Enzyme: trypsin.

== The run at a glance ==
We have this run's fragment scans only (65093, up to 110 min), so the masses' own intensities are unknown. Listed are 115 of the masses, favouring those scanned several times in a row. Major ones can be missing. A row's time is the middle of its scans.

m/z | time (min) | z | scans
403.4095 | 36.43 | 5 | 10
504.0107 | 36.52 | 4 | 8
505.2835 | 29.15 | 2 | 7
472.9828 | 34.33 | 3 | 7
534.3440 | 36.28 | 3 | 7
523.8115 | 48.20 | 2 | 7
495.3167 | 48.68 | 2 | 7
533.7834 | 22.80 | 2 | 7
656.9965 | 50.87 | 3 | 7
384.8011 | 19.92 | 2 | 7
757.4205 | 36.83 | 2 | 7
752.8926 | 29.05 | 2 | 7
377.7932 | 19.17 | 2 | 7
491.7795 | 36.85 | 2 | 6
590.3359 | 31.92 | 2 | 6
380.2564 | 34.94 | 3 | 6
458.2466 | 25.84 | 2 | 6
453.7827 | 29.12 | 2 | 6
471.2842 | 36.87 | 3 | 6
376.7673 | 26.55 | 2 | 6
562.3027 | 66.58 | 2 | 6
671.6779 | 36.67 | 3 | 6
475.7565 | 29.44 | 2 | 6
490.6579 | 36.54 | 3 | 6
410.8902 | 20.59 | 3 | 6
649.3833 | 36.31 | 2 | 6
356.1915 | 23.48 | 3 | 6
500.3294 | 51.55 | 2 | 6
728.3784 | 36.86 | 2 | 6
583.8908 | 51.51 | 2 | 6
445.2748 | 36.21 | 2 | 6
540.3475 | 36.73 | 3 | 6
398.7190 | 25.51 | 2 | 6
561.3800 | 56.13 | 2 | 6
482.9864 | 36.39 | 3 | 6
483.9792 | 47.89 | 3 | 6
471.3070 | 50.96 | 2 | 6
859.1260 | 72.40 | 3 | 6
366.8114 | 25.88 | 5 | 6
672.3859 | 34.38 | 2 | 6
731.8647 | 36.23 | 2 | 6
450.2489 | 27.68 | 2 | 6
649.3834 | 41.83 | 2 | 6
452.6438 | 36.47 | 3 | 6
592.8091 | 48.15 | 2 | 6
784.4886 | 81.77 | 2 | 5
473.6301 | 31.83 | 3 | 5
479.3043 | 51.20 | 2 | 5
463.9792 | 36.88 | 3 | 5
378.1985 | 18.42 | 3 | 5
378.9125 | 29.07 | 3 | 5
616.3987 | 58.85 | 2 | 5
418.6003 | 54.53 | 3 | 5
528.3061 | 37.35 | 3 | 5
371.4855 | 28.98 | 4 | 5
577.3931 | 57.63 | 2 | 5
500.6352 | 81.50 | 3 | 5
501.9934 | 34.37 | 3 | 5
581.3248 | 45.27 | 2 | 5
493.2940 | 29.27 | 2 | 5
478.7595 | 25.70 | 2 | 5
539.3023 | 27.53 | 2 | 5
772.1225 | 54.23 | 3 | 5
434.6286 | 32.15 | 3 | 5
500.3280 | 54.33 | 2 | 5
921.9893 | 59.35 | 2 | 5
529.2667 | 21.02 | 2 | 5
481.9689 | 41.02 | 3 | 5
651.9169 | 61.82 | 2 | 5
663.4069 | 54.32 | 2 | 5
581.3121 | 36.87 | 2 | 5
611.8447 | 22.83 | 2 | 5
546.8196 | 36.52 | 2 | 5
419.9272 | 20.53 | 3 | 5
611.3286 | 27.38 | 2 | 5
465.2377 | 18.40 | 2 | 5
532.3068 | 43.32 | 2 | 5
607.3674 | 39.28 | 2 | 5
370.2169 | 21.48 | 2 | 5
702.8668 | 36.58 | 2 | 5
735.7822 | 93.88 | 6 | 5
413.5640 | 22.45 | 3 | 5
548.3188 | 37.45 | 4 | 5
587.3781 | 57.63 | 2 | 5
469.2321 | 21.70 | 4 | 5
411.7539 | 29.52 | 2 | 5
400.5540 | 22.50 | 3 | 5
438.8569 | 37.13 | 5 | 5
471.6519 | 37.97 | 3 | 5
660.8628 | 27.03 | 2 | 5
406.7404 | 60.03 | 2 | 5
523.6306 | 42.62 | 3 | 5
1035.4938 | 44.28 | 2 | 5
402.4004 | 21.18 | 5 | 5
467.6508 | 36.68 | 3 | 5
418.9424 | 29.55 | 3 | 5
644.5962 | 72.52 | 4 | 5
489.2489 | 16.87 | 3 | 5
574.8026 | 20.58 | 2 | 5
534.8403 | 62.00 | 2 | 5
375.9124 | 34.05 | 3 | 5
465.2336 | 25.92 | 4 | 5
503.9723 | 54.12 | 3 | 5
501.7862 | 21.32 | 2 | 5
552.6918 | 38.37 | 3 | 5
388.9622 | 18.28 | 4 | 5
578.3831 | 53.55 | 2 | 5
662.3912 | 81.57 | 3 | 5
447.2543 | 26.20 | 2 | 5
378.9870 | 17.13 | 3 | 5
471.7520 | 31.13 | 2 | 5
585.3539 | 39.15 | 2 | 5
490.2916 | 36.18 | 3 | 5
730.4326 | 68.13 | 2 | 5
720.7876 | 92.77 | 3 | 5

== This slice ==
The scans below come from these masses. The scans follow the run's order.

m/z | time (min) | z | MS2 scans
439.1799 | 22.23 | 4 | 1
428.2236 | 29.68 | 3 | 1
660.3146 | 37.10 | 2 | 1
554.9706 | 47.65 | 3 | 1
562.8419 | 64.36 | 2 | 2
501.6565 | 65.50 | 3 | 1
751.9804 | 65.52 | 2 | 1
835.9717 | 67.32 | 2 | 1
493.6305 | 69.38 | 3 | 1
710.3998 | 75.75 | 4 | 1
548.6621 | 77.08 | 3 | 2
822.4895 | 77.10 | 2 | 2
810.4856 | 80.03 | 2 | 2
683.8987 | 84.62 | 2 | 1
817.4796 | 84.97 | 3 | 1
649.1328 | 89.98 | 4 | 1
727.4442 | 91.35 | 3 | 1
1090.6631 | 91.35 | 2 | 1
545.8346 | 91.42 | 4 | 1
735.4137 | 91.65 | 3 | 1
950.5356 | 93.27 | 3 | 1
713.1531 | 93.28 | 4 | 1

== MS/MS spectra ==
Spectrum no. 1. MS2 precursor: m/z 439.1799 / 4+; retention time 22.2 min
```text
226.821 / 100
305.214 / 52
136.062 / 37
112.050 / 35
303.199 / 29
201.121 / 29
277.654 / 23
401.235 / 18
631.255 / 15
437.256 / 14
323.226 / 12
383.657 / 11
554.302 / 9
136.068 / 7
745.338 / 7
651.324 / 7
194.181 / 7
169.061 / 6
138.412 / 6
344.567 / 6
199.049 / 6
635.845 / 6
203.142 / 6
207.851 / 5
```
Best hit: unassigned

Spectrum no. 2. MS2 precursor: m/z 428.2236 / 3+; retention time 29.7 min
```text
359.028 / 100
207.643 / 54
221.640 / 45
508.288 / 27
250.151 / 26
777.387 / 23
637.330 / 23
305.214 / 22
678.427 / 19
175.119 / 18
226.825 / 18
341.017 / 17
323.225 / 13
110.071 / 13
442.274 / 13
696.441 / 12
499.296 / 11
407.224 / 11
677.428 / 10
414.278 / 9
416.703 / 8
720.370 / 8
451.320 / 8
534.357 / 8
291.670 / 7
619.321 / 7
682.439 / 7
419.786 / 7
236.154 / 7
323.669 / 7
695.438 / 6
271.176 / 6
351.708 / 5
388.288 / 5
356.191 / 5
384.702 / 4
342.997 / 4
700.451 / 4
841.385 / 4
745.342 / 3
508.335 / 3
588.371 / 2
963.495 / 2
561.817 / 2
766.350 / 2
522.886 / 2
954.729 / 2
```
Best hit: (tmtpro)-HGM(ox)EGYIR (0.99)
Explained peaks:
m/z 221.640: b1^2
m/z 508.288: y4
m/z 250.151: b2^2
m/z 777.387: y7-CH4SO
m/z 637.330: y5
m/z 305.214: cleaved tag
m/z 175.119: y1
m/z 110.071: Imm-H
m/z 442.274: b1
m/z 499.296: b2
m/z 414.278: a1
m/z 416.703: b5^2
m/z 720.370: y6-CH4SO
m/z 619.321: y5-H2O
m/z 323.669: b3^2
m/z 271.176: y2-NH3
m/z 841.385: y7
m/z 766.350: y6-H2O

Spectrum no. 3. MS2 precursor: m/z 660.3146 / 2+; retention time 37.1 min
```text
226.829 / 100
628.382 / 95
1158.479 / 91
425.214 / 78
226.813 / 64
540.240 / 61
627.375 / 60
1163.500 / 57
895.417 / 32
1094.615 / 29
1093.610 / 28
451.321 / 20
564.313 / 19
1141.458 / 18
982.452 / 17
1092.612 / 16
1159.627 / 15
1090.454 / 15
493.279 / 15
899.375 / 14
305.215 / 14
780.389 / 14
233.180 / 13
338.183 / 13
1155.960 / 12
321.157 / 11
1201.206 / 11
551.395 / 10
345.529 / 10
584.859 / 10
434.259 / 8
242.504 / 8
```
Best hit: (tmtpro)-GMATDDSYR (0.99)
Explained peaks:
m/z 425.214: y3
m/z 540.240: y4
m/z 895.417: b6
m/z 564.313: b3
m/z 982.452: b7
m/z 493.279: b2
m/z 305.215: cleaved tag
m/z 780.389: b5
m/z 338.183: y2
m/z 321.157: y2-NH3

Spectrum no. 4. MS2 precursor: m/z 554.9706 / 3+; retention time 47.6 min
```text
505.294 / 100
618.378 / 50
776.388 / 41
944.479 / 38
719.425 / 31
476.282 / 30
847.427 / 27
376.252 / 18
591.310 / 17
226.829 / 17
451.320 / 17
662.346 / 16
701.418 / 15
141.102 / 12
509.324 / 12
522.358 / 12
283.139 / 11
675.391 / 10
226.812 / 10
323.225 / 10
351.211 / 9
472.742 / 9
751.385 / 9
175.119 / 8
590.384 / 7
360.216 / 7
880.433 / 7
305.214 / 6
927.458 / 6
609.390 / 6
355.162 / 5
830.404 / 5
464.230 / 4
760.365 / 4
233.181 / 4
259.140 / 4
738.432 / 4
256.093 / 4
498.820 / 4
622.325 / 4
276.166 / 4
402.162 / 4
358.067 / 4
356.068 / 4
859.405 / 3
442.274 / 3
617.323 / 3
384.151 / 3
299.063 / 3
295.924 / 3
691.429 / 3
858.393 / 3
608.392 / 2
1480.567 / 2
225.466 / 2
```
Best hit: (tmtpro)-AEITPANADTVTR (0.99)
Explained peaks:
m/z 505.294: b2
m/z 618.378: b3
m/z 776.388: y7
m/z 944.479: y9
m/z 719.425: b4
m/z 476.282: y4
m/z 847.427: y8
m/z 376.252: b1
m/z 591.310: y5
m/z 662.346: y6
m/z 701.418: b4-H2O
m/z 283.139: int. PAN
m/z 472.742: y9^2
m/z 175.119: y1
m/z 590.384: a3
m/z 305.214: cleaved tag
m/z 927.458: y9-NH3
m/z 830.404: y8-NH3
m/z 464.230: y9-NH3^2
m/z 259.140: y2-NH3
m/z 276.166: y2
m/z 402.162: int. NADT
m/z 691.429: a4

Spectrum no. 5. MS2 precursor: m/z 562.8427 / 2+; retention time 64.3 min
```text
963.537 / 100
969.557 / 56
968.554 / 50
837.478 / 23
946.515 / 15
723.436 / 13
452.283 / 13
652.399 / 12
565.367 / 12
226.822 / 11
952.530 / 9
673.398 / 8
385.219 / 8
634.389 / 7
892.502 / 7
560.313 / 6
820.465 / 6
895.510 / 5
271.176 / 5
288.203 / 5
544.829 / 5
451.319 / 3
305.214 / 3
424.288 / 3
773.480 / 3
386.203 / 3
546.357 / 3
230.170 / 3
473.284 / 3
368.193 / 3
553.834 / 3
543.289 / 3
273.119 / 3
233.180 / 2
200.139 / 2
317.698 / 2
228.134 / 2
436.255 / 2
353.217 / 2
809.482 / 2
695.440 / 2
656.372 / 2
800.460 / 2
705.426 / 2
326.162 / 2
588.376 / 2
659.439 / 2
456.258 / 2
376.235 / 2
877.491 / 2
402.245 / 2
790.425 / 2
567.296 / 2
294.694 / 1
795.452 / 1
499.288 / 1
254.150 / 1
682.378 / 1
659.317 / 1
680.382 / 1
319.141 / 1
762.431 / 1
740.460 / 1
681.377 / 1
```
Best hit: (tmtpro)-FLSANIR (0.99)
Explained peaks:
m/z 837.478: b5
m/z 723.436: b4
m/z 452.283: b1
m/z 652.399: b3
m/z 565.367: b2
m/z 673.398: y6
m/z 385.219: y3-NH3
m/z 634.389: b3-H2O
m/z 560.313: y5
m/z 271.176: y2-NH3
m/z 288.203: y2
m/z 305.214: cleaved tag
m/z 424.288: a1
m/z 386.203: int. LSAN
m/z 473.284: y4
m/z 553.834: precursor-H2O^2
m/z 543.289: y5-NH3
m/z 273.119: int. SAN
m/z 809.482: a5
m/z 695.440: a4
m/z 656.372: y6-NH3
m/z 705.426: b4-H2O
m/z 456.258: y4-NH3
m/z 402.245: y3

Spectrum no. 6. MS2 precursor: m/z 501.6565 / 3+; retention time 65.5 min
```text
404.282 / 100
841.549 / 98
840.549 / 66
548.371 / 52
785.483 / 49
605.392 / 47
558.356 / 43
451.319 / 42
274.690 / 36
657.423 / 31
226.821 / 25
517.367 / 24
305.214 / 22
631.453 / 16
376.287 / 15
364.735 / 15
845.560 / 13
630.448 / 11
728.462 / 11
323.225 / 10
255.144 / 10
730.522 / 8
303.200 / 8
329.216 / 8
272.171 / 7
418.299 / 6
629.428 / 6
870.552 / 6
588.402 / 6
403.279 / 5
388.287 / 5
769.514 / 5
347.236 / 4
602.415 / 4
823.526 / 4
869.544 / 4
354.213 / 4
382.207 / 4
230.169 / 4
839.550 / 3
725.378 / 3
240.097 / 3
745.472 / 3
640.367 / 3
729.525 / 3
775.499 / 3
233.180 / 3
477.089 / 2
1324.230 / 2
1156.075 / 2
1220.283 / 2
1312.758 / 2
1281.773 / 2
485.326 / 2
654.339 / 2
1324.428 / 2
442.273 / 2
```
Best hit: (tmtpro)-VPGVAGIGPK(tmtpro) (0.99)
Explained peaks:
m/z 404.282: b1
m/z 548.371: y2
m/z 785.483: b6
m/z 605.392: y3
m/z 558.356: b3
m/z 451.319: y1
m/z 274.690: y2^2
m/z 657.423: b4
m/z 305.214: cleaved tag
m/z 376.287: a1
m/z 728.462: b5
m/z 303.200: y3^2
m/z 629.428: a4
m/z 382.207: int. PGVAG
m/z 775.499: y5

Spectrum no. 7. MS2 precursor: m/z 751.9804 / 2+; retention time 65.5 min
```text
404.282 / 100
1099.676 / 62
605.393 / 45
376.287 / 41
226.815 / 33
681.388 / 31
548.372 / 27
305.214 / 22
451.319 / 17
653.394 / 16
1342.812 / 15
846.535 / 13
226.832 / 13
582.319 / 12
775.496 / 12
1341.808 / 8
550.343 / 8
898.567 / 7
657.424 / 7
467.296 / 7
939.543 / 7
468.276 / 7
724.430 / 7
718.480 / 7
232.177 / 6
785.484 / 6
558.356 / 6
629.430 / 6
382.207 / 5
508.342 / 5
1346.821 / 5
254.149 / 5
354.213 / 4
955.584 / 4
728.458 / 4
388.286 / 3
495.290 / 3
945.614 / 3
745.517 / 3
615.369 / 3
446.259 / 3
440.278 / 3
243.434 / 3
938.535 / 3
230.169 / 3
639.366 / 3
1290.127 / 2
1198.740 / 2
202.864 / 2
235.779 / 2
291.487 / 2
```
Same neutral mass as scan 6, at another charge and at about the same time. Recurring here: scan 6's b3, b4, b5, b6, y1, y2, y3 and y5.
Best hit: (tmtpro)-VPGVAGIGPK(tmtpro) (0.99)
Explained peaks:
m/z 404.282: b1
m/z 1099.676: y9
m/z 605.393: y3
m/z 376.287: a1
m/z 548.372: y2
m/z 305.214: cleaved tag
m/z 451.319: y1
m/z 846.535: y6
m/z 775.496: y5
m/z 550.343: y9^2
m/z 898.567: b7
m/z 657.424: b4
m/z 718.480: y4
m/z 785.484: b6
m/z 558.356: b3
m/z 629.430: a4
m/z 382.207: int. PGVAG
m/z 254.149: int. PGV
m/z 955.584: b8
m/z 728.458: b5
m/z 495.290: int. PGVAGI

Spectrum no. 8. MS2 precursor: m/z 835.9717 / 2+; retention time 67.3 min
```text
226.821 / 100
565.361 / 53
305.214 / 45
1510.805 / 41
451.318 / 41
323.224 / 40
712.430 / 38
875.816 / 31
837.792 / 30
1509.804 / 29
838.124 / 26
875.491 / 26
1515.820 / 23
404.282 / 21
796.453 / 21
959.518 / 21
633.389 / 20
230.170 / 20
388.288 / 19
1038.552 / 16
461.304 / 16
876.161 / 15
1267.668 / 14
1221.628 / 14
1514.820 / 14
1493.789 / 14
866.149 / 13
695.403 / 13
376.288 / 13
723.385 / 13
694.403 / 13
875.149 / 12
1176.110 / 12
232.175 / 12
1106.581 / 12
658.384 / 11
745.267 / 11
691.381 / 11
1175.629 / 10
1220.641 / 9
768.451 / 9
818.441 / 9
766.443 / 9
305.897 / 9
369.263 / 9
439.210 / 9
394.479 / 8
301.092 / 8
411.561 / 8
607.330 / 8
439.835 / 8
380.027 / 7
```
Best hit: (tmtpro)-VGATYYFNK(tmtpro) (0.99)
Explained peaks:
m/z 565.361: y2
m/z 305.214: cleaved tag
m/z 451.318: y1
m/z 712.430: y3
m/z 875.491: y4
m/z 404.282: b1
m/z 796.453: b5
m/z 959.518: b6
m/z 633.389: b4
m/z 1038.552: y5
m/z 461.304: b2
m/z 1267.668: y8
m/z 695.403: y3-NH3
m/z 376.288: a1
m/z 1106.581: b7
m/z 1220.641: b8
m/z 768.451: a5

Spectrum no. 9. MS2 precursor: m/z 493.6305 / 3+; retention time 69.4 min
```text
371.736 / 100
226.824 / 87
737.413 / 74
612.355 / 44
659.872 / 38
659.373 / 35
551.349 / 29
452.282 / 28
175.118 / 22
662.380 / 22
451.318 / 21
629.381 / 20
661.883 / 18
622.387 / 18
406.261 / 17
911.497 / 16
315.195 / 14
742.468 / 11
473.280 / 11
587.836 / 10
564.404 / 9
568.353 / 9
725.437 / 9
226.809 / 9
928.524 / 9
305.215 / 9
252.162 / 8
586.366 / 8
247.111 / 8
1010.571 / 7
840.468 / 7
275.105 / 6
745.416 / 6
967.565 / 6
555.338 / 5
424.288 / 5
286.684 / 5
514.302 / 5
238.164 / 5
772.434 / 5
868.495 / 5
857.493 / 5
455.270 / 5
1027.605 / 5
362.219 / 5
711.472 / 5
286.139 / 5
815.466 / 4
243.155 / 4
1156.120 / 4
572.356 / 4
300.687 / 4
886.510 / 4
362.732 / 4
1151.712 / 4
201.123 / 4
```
Best hit: (tmtpro)-FVADIGGALRR (0.99)
Explained peaks:
m/z 371.736: y7^2
m/z 737.413: b4
m/z 612.355: y6-NH3
m/z 551.349: b2
m/z 452.282: b1
m/z 175.118: y1
m/z 629.381: y6
m/z 622.387: b3
m/z 911.497: y9-NH3
m/z 315.195: y6^2
m/z 742.468: y7
m/z 725.437: y7-NH3
m/z 928.524: y9
m/z 305.215: cleaved tag
m/z 1010.571: y10-NH3
m/z 840.468: y8-NH3
m/z 555.338: y5-NH3
m/z 424.288: a1
m/z 286.684: y5^2
m/z 514.302: y10^2
m/z 857.493: y8
m/z 1027.605: y10
m/z 286.139: int. VAD
m/z 572.356: y5

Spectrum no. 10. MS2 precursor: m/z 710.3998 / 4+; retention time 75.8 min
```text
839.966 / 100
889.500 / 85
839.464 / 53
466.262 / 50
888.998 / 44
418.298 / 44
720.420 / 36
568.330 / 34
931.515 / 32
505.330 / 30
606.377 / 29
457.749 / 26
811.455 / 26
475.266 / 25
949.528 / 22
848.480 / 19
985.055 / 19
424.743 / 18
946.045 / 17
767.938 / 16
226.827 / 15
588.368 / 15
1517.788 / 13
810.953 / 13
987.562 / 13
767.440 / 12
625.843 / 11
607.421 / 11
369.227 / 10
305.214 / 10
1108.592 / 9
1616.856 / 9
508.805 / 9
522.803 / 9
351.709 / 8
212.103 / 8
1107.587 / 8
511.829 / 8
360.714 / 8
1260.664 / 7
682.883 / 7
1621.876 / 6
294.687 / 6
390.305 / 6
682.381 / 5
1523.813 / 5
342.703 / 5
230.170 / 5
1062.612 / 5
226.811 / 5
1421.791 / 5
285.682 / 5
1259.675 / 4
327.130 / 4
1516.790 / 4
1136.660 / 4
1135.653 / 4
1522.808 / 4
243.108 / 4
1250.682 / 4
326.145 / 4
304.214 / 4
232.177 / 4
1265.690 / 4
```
Best hit: (tmtpro)-ISTNQTIVGSLGLDYHLDRK(tmtpro) (0.90)
Explained peaks:
m/z 839.966: y12^2 iso1
m/z 889.500: y13^2 iso1
m/z 839.464: y12^2
m/z 888.998: y13^2
m/z 418.298: b1
m/z 720.420: b4
m/z 568.330: y6^2
m/z 931.515: b6-H2O
m/z 505.330: b2
m/z 606.377: b3
m/z 811.455: y11^2 iso1
m/z 949.528: b6
m/z 848.480: b5
m/z 767.938: y10^2 iso1
m/z 588.368: b3-H2O
m/z 810.953: y11^2
m/z 767.440: y10^2
m/z 625.843: y7^2
m/z 607.421: y2
m/z 305.214: cleaved tag
m/z 1108.592: y17-NH3^2
m/z 1107.587: b18-H2O^2
m/z 682.883: y8^2 iso1
m/z 390.305: a1
m/z 682.381: y8^2
m/z 1062.612: b7
m/z 1136.660: y6 iso1
m/z 1135.653: y6
m/z 243.108: int. NQ
m/z 1250.682: y7
m/z 304.214: y2^2

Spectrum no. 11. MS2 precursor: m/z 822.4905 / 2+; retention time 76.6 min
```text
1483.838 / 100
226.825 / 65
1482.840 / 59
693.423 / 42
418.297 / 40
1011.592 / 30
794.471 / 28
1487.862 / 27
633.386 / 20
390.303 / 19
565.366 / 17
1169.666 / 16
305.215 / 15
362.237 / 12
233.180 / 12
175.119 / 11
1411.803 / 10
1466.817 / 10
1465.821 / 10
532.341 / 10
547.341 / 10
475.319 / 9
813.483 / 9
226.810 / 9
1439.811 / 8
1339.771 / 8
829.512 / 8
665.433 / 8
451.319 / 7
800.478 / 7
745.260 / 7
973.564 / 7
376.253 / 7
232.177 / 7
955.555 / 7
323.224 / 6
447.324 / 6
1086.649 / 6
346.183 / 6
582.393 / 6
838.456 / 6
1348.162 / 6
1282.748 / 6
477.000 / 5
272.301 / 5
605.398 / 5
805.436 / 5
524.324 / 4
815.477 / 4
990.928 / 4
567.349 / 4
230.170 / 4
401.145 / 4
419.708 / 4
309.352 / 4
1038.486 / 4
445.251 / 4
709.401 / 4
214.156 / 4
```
Best hit: (tmtpro)-GLGTPVGSLLVGNR (0.99)
Explained peaks:
m/z 1011.592: y10
m/z 633.386: b4
m/z 1169.666: y12
m/z 305.215: cleaved tag
m/z 362.237: b1
m/z 175.119: y1
m/z 532.341: b3
m/z 475.319: b2
m/z 813.483: precursor-H2O^2
m/z 829.512: b6
m/z 973.564: b8
m/z 955.555: b8-H2O
m/z 447.324: a2
m/z 1086.649: b9
m/z 346.183: y3
m/z 1282.748: y13
m/z 605.398: a4
m/z 815.477: y8
m/z 567.349: int. PVGSLL
m/z 445.251: y4

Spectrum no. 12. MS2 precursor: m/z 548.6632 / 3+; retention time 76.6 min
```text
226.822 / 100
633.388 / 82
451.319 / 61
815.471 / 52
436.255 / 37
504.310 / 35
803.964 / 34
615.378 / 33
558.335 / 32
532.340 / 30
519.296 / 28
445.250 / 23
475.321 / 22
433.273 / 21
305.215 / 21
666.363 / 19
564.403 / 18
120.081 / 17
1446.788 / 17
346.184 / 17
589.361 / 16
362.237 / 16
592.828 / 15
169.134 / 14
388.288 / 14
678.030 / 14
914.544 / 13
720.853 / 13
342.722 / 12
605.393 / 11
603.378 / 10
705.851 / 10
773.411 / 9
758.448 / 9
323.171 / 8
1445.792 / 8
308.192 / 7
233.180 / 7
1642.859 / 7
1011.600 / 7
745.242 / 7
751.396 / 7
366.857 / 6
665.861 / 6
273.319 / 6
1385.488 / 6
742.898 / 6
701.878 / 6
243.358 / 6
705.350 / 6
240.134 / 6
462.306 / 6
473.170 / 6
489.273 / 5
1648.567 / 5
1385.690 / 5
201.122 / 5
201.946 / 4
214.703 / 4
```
Same neutral mass as scan 11, at another charge and at about the same time. The peaks in common include that scan's b1, b2, b3, b4, y3, y4, y8 and y10.
Best hit: (tmtpro)-GLGTPVGSLLVGNR (0.99)
Explained peaks:
m/z 633.388: b4
m/z 815.471: y8
m/z 615.378: b4-H2O
m/z 558.335: y5
m/z 532.340: b3
m/z 445.250: y4
m/z 475.321: b2
m/z 305.215: cleaved tag
m/z 346.184: y3
m/z 362.237: b1
m/z 914.544: y9
m/z 605.393: a4
m/z 758.448: y7
m/z 1011.600: y10

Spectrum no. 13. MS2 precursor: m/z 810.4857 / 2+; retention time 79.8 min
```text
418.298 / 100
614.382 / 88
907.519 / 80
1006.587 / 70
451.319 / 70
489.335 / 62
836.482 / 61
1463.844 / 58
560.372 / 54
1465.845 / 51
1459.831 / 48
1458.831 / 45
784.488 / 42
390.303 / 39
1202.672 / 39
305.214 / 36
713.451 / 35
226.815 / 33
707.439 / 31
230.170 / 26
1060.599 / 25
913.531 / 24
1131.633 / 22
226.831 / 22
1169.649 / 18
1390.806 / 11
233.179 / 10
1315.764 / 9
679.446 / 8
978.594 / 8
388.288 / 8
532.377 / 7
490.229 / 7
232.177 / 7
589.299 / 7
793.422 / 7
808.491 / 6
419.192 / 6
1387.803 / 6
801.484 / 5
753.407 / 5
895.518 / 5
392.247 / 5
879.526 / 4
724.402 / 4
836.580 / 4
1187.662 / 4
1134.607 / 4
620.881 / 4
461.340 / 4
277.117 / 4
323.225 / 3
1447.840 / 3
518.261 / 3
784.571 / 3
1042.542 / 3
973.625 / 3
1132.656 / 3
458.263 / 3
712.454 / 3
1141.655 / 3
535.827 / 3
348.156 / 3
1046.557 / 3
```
Best hit: (tmtpro)-IAAFEAVYK(tmtpro) (0.99)
Explained peaks:
m/z 418.298: b1
m/z 614.382: y2
m/z 907.519: b6
m/z 1006.587: b7
m/z 451.319: y1
m/z 489.335: b2
m/z 836.482: b5
m/z 560.372: b3
m/z 784.488: y4
m/z 390.303: a1
m/z 1202.672: y8
m/z 305.214: cleaved tag
m/z 713.451: y3
m/z 707.439: b4
m/z 1060.599: y6
m/z 913.531: y5
m/z 1131.633: y7
m/z 1169.649: b8
m/z 679.446: a4
m/z 978.594: a7
m/z 532.377: a3
m/z 808.491: a5
m/z 419.192: int. AAFE
m/z 801.484: precursor-H2O^2
m/z 895.518: y5-H2O
m/z 879.526: a6
m/z 461.340: a2
m/z 277.117: int. FE
m/z 1141.655: a8
m/z 348.156: int. AFE

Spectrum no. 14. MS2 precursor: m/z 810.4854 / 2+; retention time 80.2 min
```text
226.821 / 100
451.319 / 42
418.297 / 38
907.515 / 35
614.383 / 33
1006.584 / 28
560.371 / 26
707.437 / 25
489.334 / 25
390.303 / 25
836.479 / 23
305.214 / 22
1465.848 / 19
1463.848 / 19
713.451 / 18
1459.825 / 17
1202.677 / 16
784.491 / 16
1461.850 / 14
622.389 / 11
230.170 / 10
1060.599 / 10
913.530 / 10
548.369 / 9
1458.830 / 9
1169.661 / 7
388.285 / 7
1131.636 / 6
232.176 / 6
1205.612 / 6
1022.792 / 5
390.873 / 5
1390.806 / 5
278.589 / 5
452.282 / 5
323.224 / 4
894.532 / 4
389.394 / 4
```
Same precursor as scan 13 and at about the same time. Recurring here: that scan's y1, y2, y3, y4, y5, y6, y7 and y8.
Best hit: (tmtpro)-IAAFEAVYK(tmtpro) (0.99)
Explained peaks:
m/z 451.319: y1
m/z 418.297: b1
m/z 907.515: b6
m/z 614.383: y2
m/z 1006.584: b7
m/z 560.371: b3
m/z 707.437: b4
m/z 489.334: b2
m/z 390.303: a1
m/z 836.479: b5
m/z 305.214: cleaved tag
m/z 713.451: y3
m/z 1202.677: y8
m/z 784.491: y4
m/z 1060.599: y6
m/z 913.530: y5
m/z 1169.661: b8
m/z 1131.636: y7

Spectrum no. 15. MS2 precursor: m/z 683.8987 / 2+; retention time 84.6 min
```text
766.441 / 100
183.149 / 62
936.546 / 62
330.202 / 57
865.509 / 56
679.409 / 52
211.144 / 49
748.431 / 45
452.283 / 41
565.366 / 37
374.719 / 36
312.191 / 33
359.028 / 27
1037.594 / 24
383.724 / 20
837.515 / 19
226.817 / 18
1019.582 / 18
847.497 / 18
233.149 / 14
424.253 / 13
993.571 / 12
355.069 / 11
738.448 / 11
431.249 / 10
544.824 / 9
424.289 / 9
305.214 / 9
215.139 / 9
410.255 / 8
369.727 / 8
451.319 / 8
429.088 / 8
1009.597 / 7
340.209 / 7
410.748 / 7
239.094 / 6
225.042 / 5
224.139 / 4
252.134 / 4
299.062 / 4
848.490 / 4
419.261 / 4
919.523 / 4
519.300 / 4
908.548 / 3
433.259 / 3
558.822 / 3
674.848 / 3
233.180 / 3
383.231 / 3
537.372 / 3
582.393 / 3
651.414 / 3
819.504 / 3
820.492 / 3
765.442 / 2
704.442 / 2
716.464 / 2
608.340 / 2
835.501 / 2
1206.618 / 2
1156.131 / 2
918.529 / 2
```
Best hit: (tmtpro)-FLNSVATPLT (0.99)
Explained peaks:
m/z 766.441: b4
m/z 183.149: int. PL-CO
m/z 936.546: b6
m/z 330.202: y3
m/z 865.509: b5
m/z 679.409: b3
m/z 211.144: int. PL
m/z 748.431: b4-H2O
m/z 452.283: b1
m/z 565.366: b2
m/z 312.191: y3-H2O
m/z 1037.594: b7
m/z 837.515: a5
m/z 1019.582: b7-H2O
m/z 847.497: b5-H2O
m/z 233.149: y2
m/z 738.448: a4
m/z 431.249: y4
m/z 424.289: a1
m/z 305.214: cleaved tag
m/z 215.139: y2-H2O
m/z 1009.597: a7
m/z 848.490: b5-NH3
m/z 919.523: b6-NH3
m/z 908.548: a6
m/z 383.231: int. ATPL
m/z 537.372: a2
m/z 651.414: a3
m/z 918.529: b6-H2O

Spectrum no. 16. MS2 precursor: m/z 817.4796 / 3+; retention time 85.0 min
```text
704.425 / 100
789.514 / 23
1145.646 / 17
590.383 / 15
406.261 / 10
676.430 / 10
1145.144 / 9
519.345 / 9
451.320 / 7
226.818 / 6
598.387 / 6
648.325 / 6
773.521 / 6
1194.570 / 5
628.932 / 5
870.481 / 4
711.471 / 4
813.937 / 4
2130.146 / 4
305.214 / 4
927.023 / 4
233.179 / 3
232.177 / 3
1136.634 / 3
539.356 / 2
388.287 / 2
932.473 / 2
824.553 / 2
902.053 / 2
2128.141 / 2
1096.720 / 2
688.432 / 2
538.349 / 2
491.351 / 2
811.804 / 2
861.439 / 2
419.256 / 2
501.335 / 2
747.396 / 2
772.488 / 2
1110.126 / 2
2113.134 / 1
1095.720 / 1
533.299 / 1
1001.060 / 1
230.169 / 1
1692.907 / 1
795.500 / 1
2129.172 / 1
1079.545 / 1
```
Best hit: (tmtpro)-NNDVNAFDK(tmtpro)LLFK(tmtpro) (0.99)
Explained peaks:
m/z 451.320: y1
m/z 598.387: y2
m/z 648.325: b3
m/z 1194.570: b8
m/z 628.932: y5^2
m/z 870.481: b10^2
m/z 711.471: y3
m/z 813.937: b9^2
m/z 305.214: cleaved tag
m/z 927.023: b11^2
m/z 932.473: b6
m/z 824.553: y4
m/z 902.053: y10^2
m/z 811.804: precursor-NH3^3
m/z 861.439: b5
m/z 419.256: b1
m/z 747.396: b4
m/z 533.299: b2
m/z 795.500: y8^2
m/z 1079.545: b7

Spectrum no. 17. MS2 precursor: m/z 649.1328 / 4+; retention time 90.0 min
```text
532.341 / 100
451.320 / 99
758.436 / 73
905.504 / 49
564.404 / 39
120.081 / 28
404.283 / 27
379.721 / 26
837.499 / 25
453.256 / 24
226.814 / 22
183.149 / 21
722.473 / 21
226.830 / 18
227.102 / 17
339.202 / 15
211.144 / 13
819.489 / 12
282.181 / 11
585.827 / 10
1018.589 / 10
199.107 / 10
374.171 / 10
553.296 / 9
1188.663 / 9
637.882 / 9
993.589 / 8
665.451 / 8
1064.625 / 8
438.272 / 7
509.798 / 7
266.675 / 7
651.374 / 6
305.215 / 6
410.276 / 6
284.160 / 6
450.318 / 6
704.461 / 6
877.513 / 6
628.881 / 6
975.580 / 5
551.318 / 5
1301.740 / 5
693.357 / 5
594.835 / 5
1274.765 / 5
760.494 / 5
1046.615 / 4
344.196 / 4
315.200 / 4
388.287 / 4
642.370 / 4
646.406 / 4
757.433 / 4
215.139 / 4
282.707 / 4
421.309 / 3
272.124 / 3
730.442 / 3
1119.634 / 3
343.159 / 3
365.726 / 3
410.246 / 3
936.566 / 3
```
Best hit: (tmtpro)-VQPEFLTSLPIAGVDGTLK(tmtpro) (0.99)
Explained peaks:
m/z 532.341: b2
m/z 451.320: y1
m/z 758.436: b4
m/z 905.504: b5
m/z 564.404: y2
m/z 120.081: Imm-F
m/z 404.283: b1
m/z 837.499: y5
m/z 183.149: int. LP-CO
m/z 722.473: y4
m/z 227.102: int. PE
m/z 339.202: int. PIAG
m/z 211.144: int. LP
m/z 819.489: y5-H2O
m/z 282.181: int. PIA
m/z 1018.589: b6
m/z 199.107: int. PE-CO
m/z 374.171: int. PEF
m/z 553.296: int. PIAGVD
m/z 1188.663: b8-H2O
m/z 637.882: y10^2
m/z 993.589: y7
m/z 665.451: y3
m/z 1064.625: y8
m/z 438.272: int. PIAGV
m/z 305.215: cleaved tag
m/z 704.461: y4-H2O
m/z 877.513: a5
m/z 628.881: y10-H2O^2
m/z 975.580: y7-H2O
m/z 1301.740: b9-H2O
m/z 1274.765: y10
m/z 1046.615: y8-H2O
m/z 215.139: int. LT
m/z 282.707: y2^2
m/z 272.124: int. GVD
m/z 730.442: a4
m/z 1119.634: b7
m/z 343.159: int. AGVD
m/z 410.246: y5-H2O^2
m/z 936.566: y6

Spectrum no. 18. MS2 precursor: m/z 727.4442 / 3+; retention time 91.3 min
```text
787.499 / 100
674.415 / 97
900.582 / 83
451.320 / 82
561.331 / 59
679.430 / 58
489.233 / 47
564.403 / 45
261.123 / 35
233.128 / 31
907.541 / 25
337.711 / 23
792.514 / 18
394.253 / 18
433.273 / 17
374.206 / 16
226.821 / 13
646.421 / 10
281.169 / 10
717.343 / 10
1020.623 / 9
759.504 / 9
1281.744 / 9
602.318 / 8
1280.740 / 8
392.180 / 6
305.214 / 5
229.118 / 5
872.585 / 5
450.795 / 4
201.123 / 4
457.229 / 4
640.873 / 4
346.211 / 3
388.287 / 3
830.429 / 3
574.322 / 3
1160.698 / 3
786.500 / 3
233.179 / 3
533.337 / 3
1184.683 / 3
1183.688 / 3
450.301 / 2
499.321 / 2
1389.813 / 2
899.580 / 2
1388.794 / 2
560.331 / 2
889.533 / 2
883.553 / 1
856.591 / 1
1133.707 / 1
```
Best hit: (tmtpro)-QQLILPYLDIDIK(tmtpro) (0.99)
Explained peaks:
m/z 787.499: b4
m/z 674.415: b3
m/z 900.582: b5
m/z 451.320: y1
m/z 561.331: b2
m/z 679.430: y3
m/z 489.233: int. PYLD
m/z 564.403: y2
m/z 261.123: int. PY
m/z 233.128: int. PY-CO
m/z 907.541: y5
m/z 792.514: y4
m/z 433.273: b1
m/z 374.206: int. LPY
m/z 646.421: a3
m/z 717.343: int. PYLDID
m/z 1020.623: y6
m/z 759.504: a4
m/z 1281.744: y8 iso1
m/z 602.318: int. PYLDI
m/z 1280.740: y8
m/z 392.180: int. YLD
m/z 305.214: cleaved tag
m/z 229.118: int. LD
m/z 872.585: a5
m/z 201.123: int. LD-CO
m/z 457.229: int. LDID
m/z 640.873: y8^2
m/z 1160.698: b7
m/z 533.337: a2
m/z 1184.683: y7 iso1
m/z 1183.688: y7
m/z 889.533: y5-H2O
m/z 883.553: b5-NH3

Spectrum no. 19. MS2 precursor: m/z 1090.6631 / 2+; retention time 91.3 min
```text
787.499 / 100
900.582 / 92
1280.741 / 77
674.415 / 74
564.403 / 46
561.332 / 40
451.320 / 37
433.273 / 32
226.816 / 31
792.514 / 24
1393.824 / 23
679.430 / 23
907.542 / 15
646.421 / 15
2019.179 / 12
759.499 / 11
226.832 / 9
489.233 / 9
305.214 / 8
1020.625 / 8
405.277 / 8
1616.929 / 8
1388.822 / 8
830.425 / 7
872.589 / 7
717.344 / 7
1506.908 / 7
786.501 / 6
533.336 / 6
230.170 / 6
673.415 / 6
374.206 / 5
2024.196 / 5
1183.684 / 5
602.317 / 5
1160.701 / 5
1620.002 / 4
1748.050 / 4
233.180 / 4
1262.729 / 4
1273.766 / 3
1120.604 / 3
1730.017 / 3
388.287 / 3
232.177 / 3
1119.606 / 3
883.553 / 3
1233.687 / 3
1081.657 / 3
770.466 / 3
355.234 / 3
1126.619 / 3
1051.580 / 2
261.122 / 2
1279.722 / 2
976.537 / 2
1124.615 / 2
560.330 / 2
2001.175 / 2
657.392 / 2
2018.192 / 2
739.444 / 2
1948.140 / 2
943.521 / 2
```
The same neutral mass as scan 18, in a different charge state and at about the same time. The peaks in common include scan 18's y1, y2, y3, y4, y5, y6, y7 and y8.
Best hit: (tmtpro)-QQLILPYLDIDIK(tmtpro) (0.99)
Explained peaks:
m/z 787.499: b4
m/z 900.582: b5
m/z 1280.741: y8
m/z 674.415: b3
m/z 564.403: y2
m/z 561.332: b2
m/z 451.320: y1
m/z 433.273: b1
m/z 792.514: y4
m/z 1393.824: y9
m/z 679.430: y3
m/z 907.542: y5
m/z 646.421: a3
m/z 759.499: a4
m/z 489.233: int. PYLD
m/z 305.214: cleaved tag
m/z 1020.625: y6
m/z 405.277: a1
m/z 1616.929: b11
m/z 1388.822: b9
m/z 872.589: a5
m/z 717.344: int. PYLDID
m/z 1506.908: y10
m/z 533.336: a2
m/z 374.206: int. LPY
m/z 1183.684: y7
m/z 602.317: int. PYLDI
m/z 1160.701: b7
m/z 1620.002: y11
m/z 1748.050: y12
m/z 1262.729: y8-H2O
m/z 1730.017: b12
m/z 883.553: b5-NH3
m/z 1081.657: precursor-H2O^2
m/z 770.466: b4-NH3
m/z 355.234: int. QLI
m/z 261.122: int. PY
m/z 657.392: b3-NH3

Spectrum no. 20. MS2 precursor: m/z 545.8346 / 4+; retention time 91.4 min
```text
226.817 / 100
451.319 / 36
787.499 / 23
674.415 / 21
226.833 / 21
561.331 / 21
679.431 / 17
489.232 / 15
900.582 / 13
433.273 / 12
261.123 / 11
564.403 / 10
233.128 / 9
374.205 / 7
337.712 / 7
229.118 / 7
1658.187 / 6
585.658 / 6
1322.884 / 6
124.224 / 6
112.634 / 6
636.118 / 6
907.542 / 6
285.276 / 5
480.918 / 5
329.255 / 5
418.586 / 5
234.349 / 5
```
The same neutral mass as scan 18, in a different charge state and at about the same time. The peaks in common include scan 18's b2, b3, b4, b5, y1, y2, y3 and y5.
Best hit: (tmtpro)-QQLILPYLDIDIK(tmtpro) (0.99)
Explained peaks:
m/z 451.319: y1
m/z 787.499: b4
m/z 674.415: b3
m/z 561.331: b2
m/z 679.431: y3
m/z 489.232: int. PYLD
m/z 900.582: b5
m/z 433.273: b1
m/z 564.403: y2
m/z 374.205: int. LPY
m/z 907.542: y5

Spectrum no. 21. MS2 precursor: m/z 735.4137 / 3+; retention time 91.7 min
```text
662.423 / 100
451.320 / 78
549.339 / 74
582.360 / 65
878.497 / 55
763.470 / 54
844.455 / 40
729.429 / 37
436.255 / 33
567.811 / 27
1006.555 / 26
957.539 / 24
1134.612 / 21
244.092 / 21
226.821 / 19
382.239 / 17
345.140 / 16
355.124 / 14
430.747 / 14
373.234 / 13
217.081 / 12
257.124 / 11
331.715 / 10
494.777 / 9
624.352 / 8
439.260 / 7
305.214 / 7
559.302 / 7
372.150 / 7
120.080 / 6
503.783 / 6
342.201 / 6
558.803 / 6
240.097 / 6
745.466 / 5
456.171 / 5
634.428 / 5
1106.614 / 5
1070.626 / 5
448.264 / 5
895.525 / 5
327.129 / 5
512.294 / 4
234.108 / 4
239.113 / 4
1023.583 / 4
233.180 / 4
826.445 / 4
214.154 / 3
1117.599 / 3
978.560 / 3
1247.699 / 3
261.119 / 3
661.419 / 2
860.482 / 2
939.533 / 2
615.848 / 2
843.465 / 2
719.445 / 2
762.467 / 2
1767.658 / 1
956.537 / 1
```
Best hit: (tmtpro)-MILTDQQILDFMK(tmtpro) (0.99)
Explained peaks:
m/z 662.423: b3
m/z 451.320: y1
m/z 549.339: b2
m/z 582.360: y2
m/z 878.497: b5
m/z 763.470: b4
m/z 844.455: y4
m/z 729.429: y3
m/z 436.255: b1
m/z 1006.555: b6
m/z 957.539: y5
m/z 1134.612: b7
m/z 244.092: int. DQ
m/z 345.140: int. TDQ
m/z 217.081: int. TD
m/z 257.124: int. QQ
m/z 305.214: cleaved tag
m/z 372.150: int. DQQ
m/z 120.080: Imm-F
m/z 342.201: int. ILD
m/z 745.466: b4-H2O
m/z 634.428: a3
m/z 1106.614: a7
m/z 1070.626: y6
m/z 327.129: int. TDQ-H2O
m/z 826.445: y4-H2O
m/z 978.560: a6
m/z 1247.699: b8
m/z 860.482: b5-H2O
m/z 939.533: y5-H2O

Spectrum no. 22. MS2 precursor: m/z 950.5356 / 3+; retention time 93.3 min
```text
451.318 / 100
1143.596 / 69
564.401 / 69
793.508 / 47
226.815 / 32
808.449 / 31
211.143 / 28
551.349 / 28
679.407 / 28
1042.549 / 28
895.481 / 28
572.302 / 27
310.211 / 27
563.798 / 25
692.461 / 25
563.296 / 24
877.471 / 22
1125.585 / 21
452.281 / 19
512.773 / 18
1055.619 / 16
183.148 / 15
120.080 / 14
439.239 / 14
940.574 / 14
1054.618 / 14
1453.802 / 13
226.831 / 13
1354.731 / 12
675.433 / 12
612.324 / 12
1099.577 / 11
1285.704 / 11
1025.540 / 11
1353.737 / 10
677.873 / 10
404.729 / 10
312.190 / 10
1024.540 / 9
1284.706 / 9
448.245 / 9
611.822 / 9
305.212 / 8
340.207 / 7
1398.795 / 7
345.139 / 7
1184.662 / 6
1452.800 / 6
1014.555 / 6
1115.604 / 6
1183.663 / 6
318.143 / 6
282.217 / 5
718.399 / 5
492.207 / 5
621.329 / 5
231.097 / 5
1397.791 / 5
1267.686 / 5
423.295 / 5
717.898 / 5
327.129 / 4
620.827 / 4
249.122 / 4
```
Best hit: (tmtpro)-FVQESFTPLVITENFTQLK(tmtpro) (0.99)
Explained peaks:
m/z 451.318: y1
m/z 1143.596: b7
m/z 564.401: y2
m/z 793.508: y4
m/z 808.449: b4
m/z 211.143: int. PL
m/z 551.349: b2
m/z 679.407: b3
m/z 1042.549: b6
m/z 895.481: b5
m/z 310.211: int. PLV
m/z 692.461: y3
m/z 877.471: b5-H2O
m/z 1125.585: b7-H2O
m/z 452.281: b1
m/z 1055.619: y6 iso1
m/z 183.148: int. PL-CO
m/z 120.080: Imm-F
m/z 940.574: y5
m/z 1054.618: y6
m/z 1354.731: b9 iso1
m/z 675.433: y3-NH3
m/z 1285.704: y8 iso1
m/z 1025.540: b6-H2O iso1
m/z 1353.737: b9
m/z 312.190: int. TPL
m/z 1024.540: b6-H2O
m/z 1284.706: y8
m/z 305.212: cleaved tag
m/z 1398.795: y9 iso1
m/z 345.139: int. QES
m/z 1184.662: y7 iso1
m/z 1452.800: b10
m/z 1014.555: a6
m/z 1115.604: a7
m/z 1183.663: y7
m/z 492.207: int. QESF
m/z 231.097: int. TE
m/z 1397.791: y9
m/z 1267.686: y8-NH3
m/z 423.295: int. PLVI
m/z 327.129: int. QES-H2O
m/z 249.122: int. FT

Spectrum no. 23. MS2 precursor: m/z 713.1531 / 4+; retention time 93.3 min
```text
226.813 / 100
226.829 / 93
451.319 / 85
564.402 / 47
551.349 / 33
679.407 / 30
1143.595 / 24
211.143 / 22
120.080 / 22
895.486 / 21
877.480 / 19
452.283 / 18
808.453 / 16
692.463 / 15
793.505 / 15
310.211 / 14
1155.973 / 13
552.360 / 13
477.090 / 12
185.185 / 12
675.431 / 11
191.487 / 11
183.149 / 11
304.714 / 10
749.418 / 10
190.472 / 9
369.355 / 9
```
Same neutral mass as scan 22, in a different charge state and at about the same time. The peaks in common include that scan's b3, b4, b5, b7, y1, y2, y3 and y4.
Best hit: (tmtpro)-FVQESFTPLVITENFTQLK(tmtpro) (0.99)
Explained peaks:
m/z 451.319: y1
m/z 564.402: y2
m/z 551.349: b2
m/z 679.407: b3
m/z 1143.595: b7
m/z 211.143: int. PL
m/z 120.080: Imm-F
m/z 895.486: b5
m/z 877.480: b5-H2O
m/z 452.283: b1
m/z 808.453: b4
m/z 692.463: y3
m/z 793.505: y4
m/z 310.211: int. PLV
m/z 675.431: y3-NH3
m/z 183.149: int. PL-CO

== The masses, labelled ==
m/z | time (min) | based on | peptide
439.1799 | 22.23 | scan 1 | unlabelled
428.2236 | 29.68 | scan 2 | (tmtpro)-HGM(ox)EGYIR
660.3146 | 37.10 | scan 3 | (tmtpro)-GMATDDSYR
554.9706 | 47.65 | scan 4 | (tmtpro)-AEITPANADTVTR
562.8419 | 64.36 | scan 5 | (tmtpro)-FLSANIR
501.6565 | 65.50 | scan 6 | (tmtpro)-VPGVAGIGPK(tmtpro)
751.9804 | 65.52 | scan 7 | (tmtpro)-VPGVAGIGPK(tmtpro)
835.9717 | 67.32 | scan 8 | (tmtpro)-VGATYYFNK(tmtpro)
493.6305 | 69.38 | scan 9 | (tmtpro)-FVADIGGALRR
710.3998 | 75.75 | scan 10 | (tmtpro)-ISTNQTIVGSLGLDYHLDRK(tmtpro)
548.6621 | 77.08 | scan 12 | (tmtpro)-GLGTPVGSLLVGNR
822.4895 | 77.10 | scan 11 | (tmtpro)-GLGTPVGSLLVGNR
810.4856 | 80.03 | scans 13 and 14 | (tmtpro)-IAAFEAVYK(tmtpro)
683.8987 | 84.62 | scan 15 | (tmtpro)-FLNSVATPLT
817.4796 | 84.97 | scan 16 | (tmtpro)-NNDVNAFDK(tmtpro)LLFK(tmtpro)
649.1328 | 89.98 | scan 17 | (tmtpro)-VQPEFLTSLPIAGVDGTLK(tmtpro)
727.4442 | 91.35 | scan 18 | (tmtpro)-QQLILPYLDIDIK(tmtpro)
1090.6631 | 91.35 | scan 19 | (tmtpro)-QQLILPYLDIDIK(tmtpro)
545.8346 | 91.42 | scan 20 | (tmtpro)-QQLILPYLDIDIK(tmtpro)
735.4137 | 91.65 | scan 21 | (tmtpro)-MILTDQQILDFMK(tmtpro)
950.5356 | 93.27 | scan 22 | (tmtpro)-FVQESFTPLVITENFTQLK(tmtpro)
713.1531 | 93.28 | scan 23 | (tmtpro)-FVQESFTPLVITENFTQLK(tmtpro)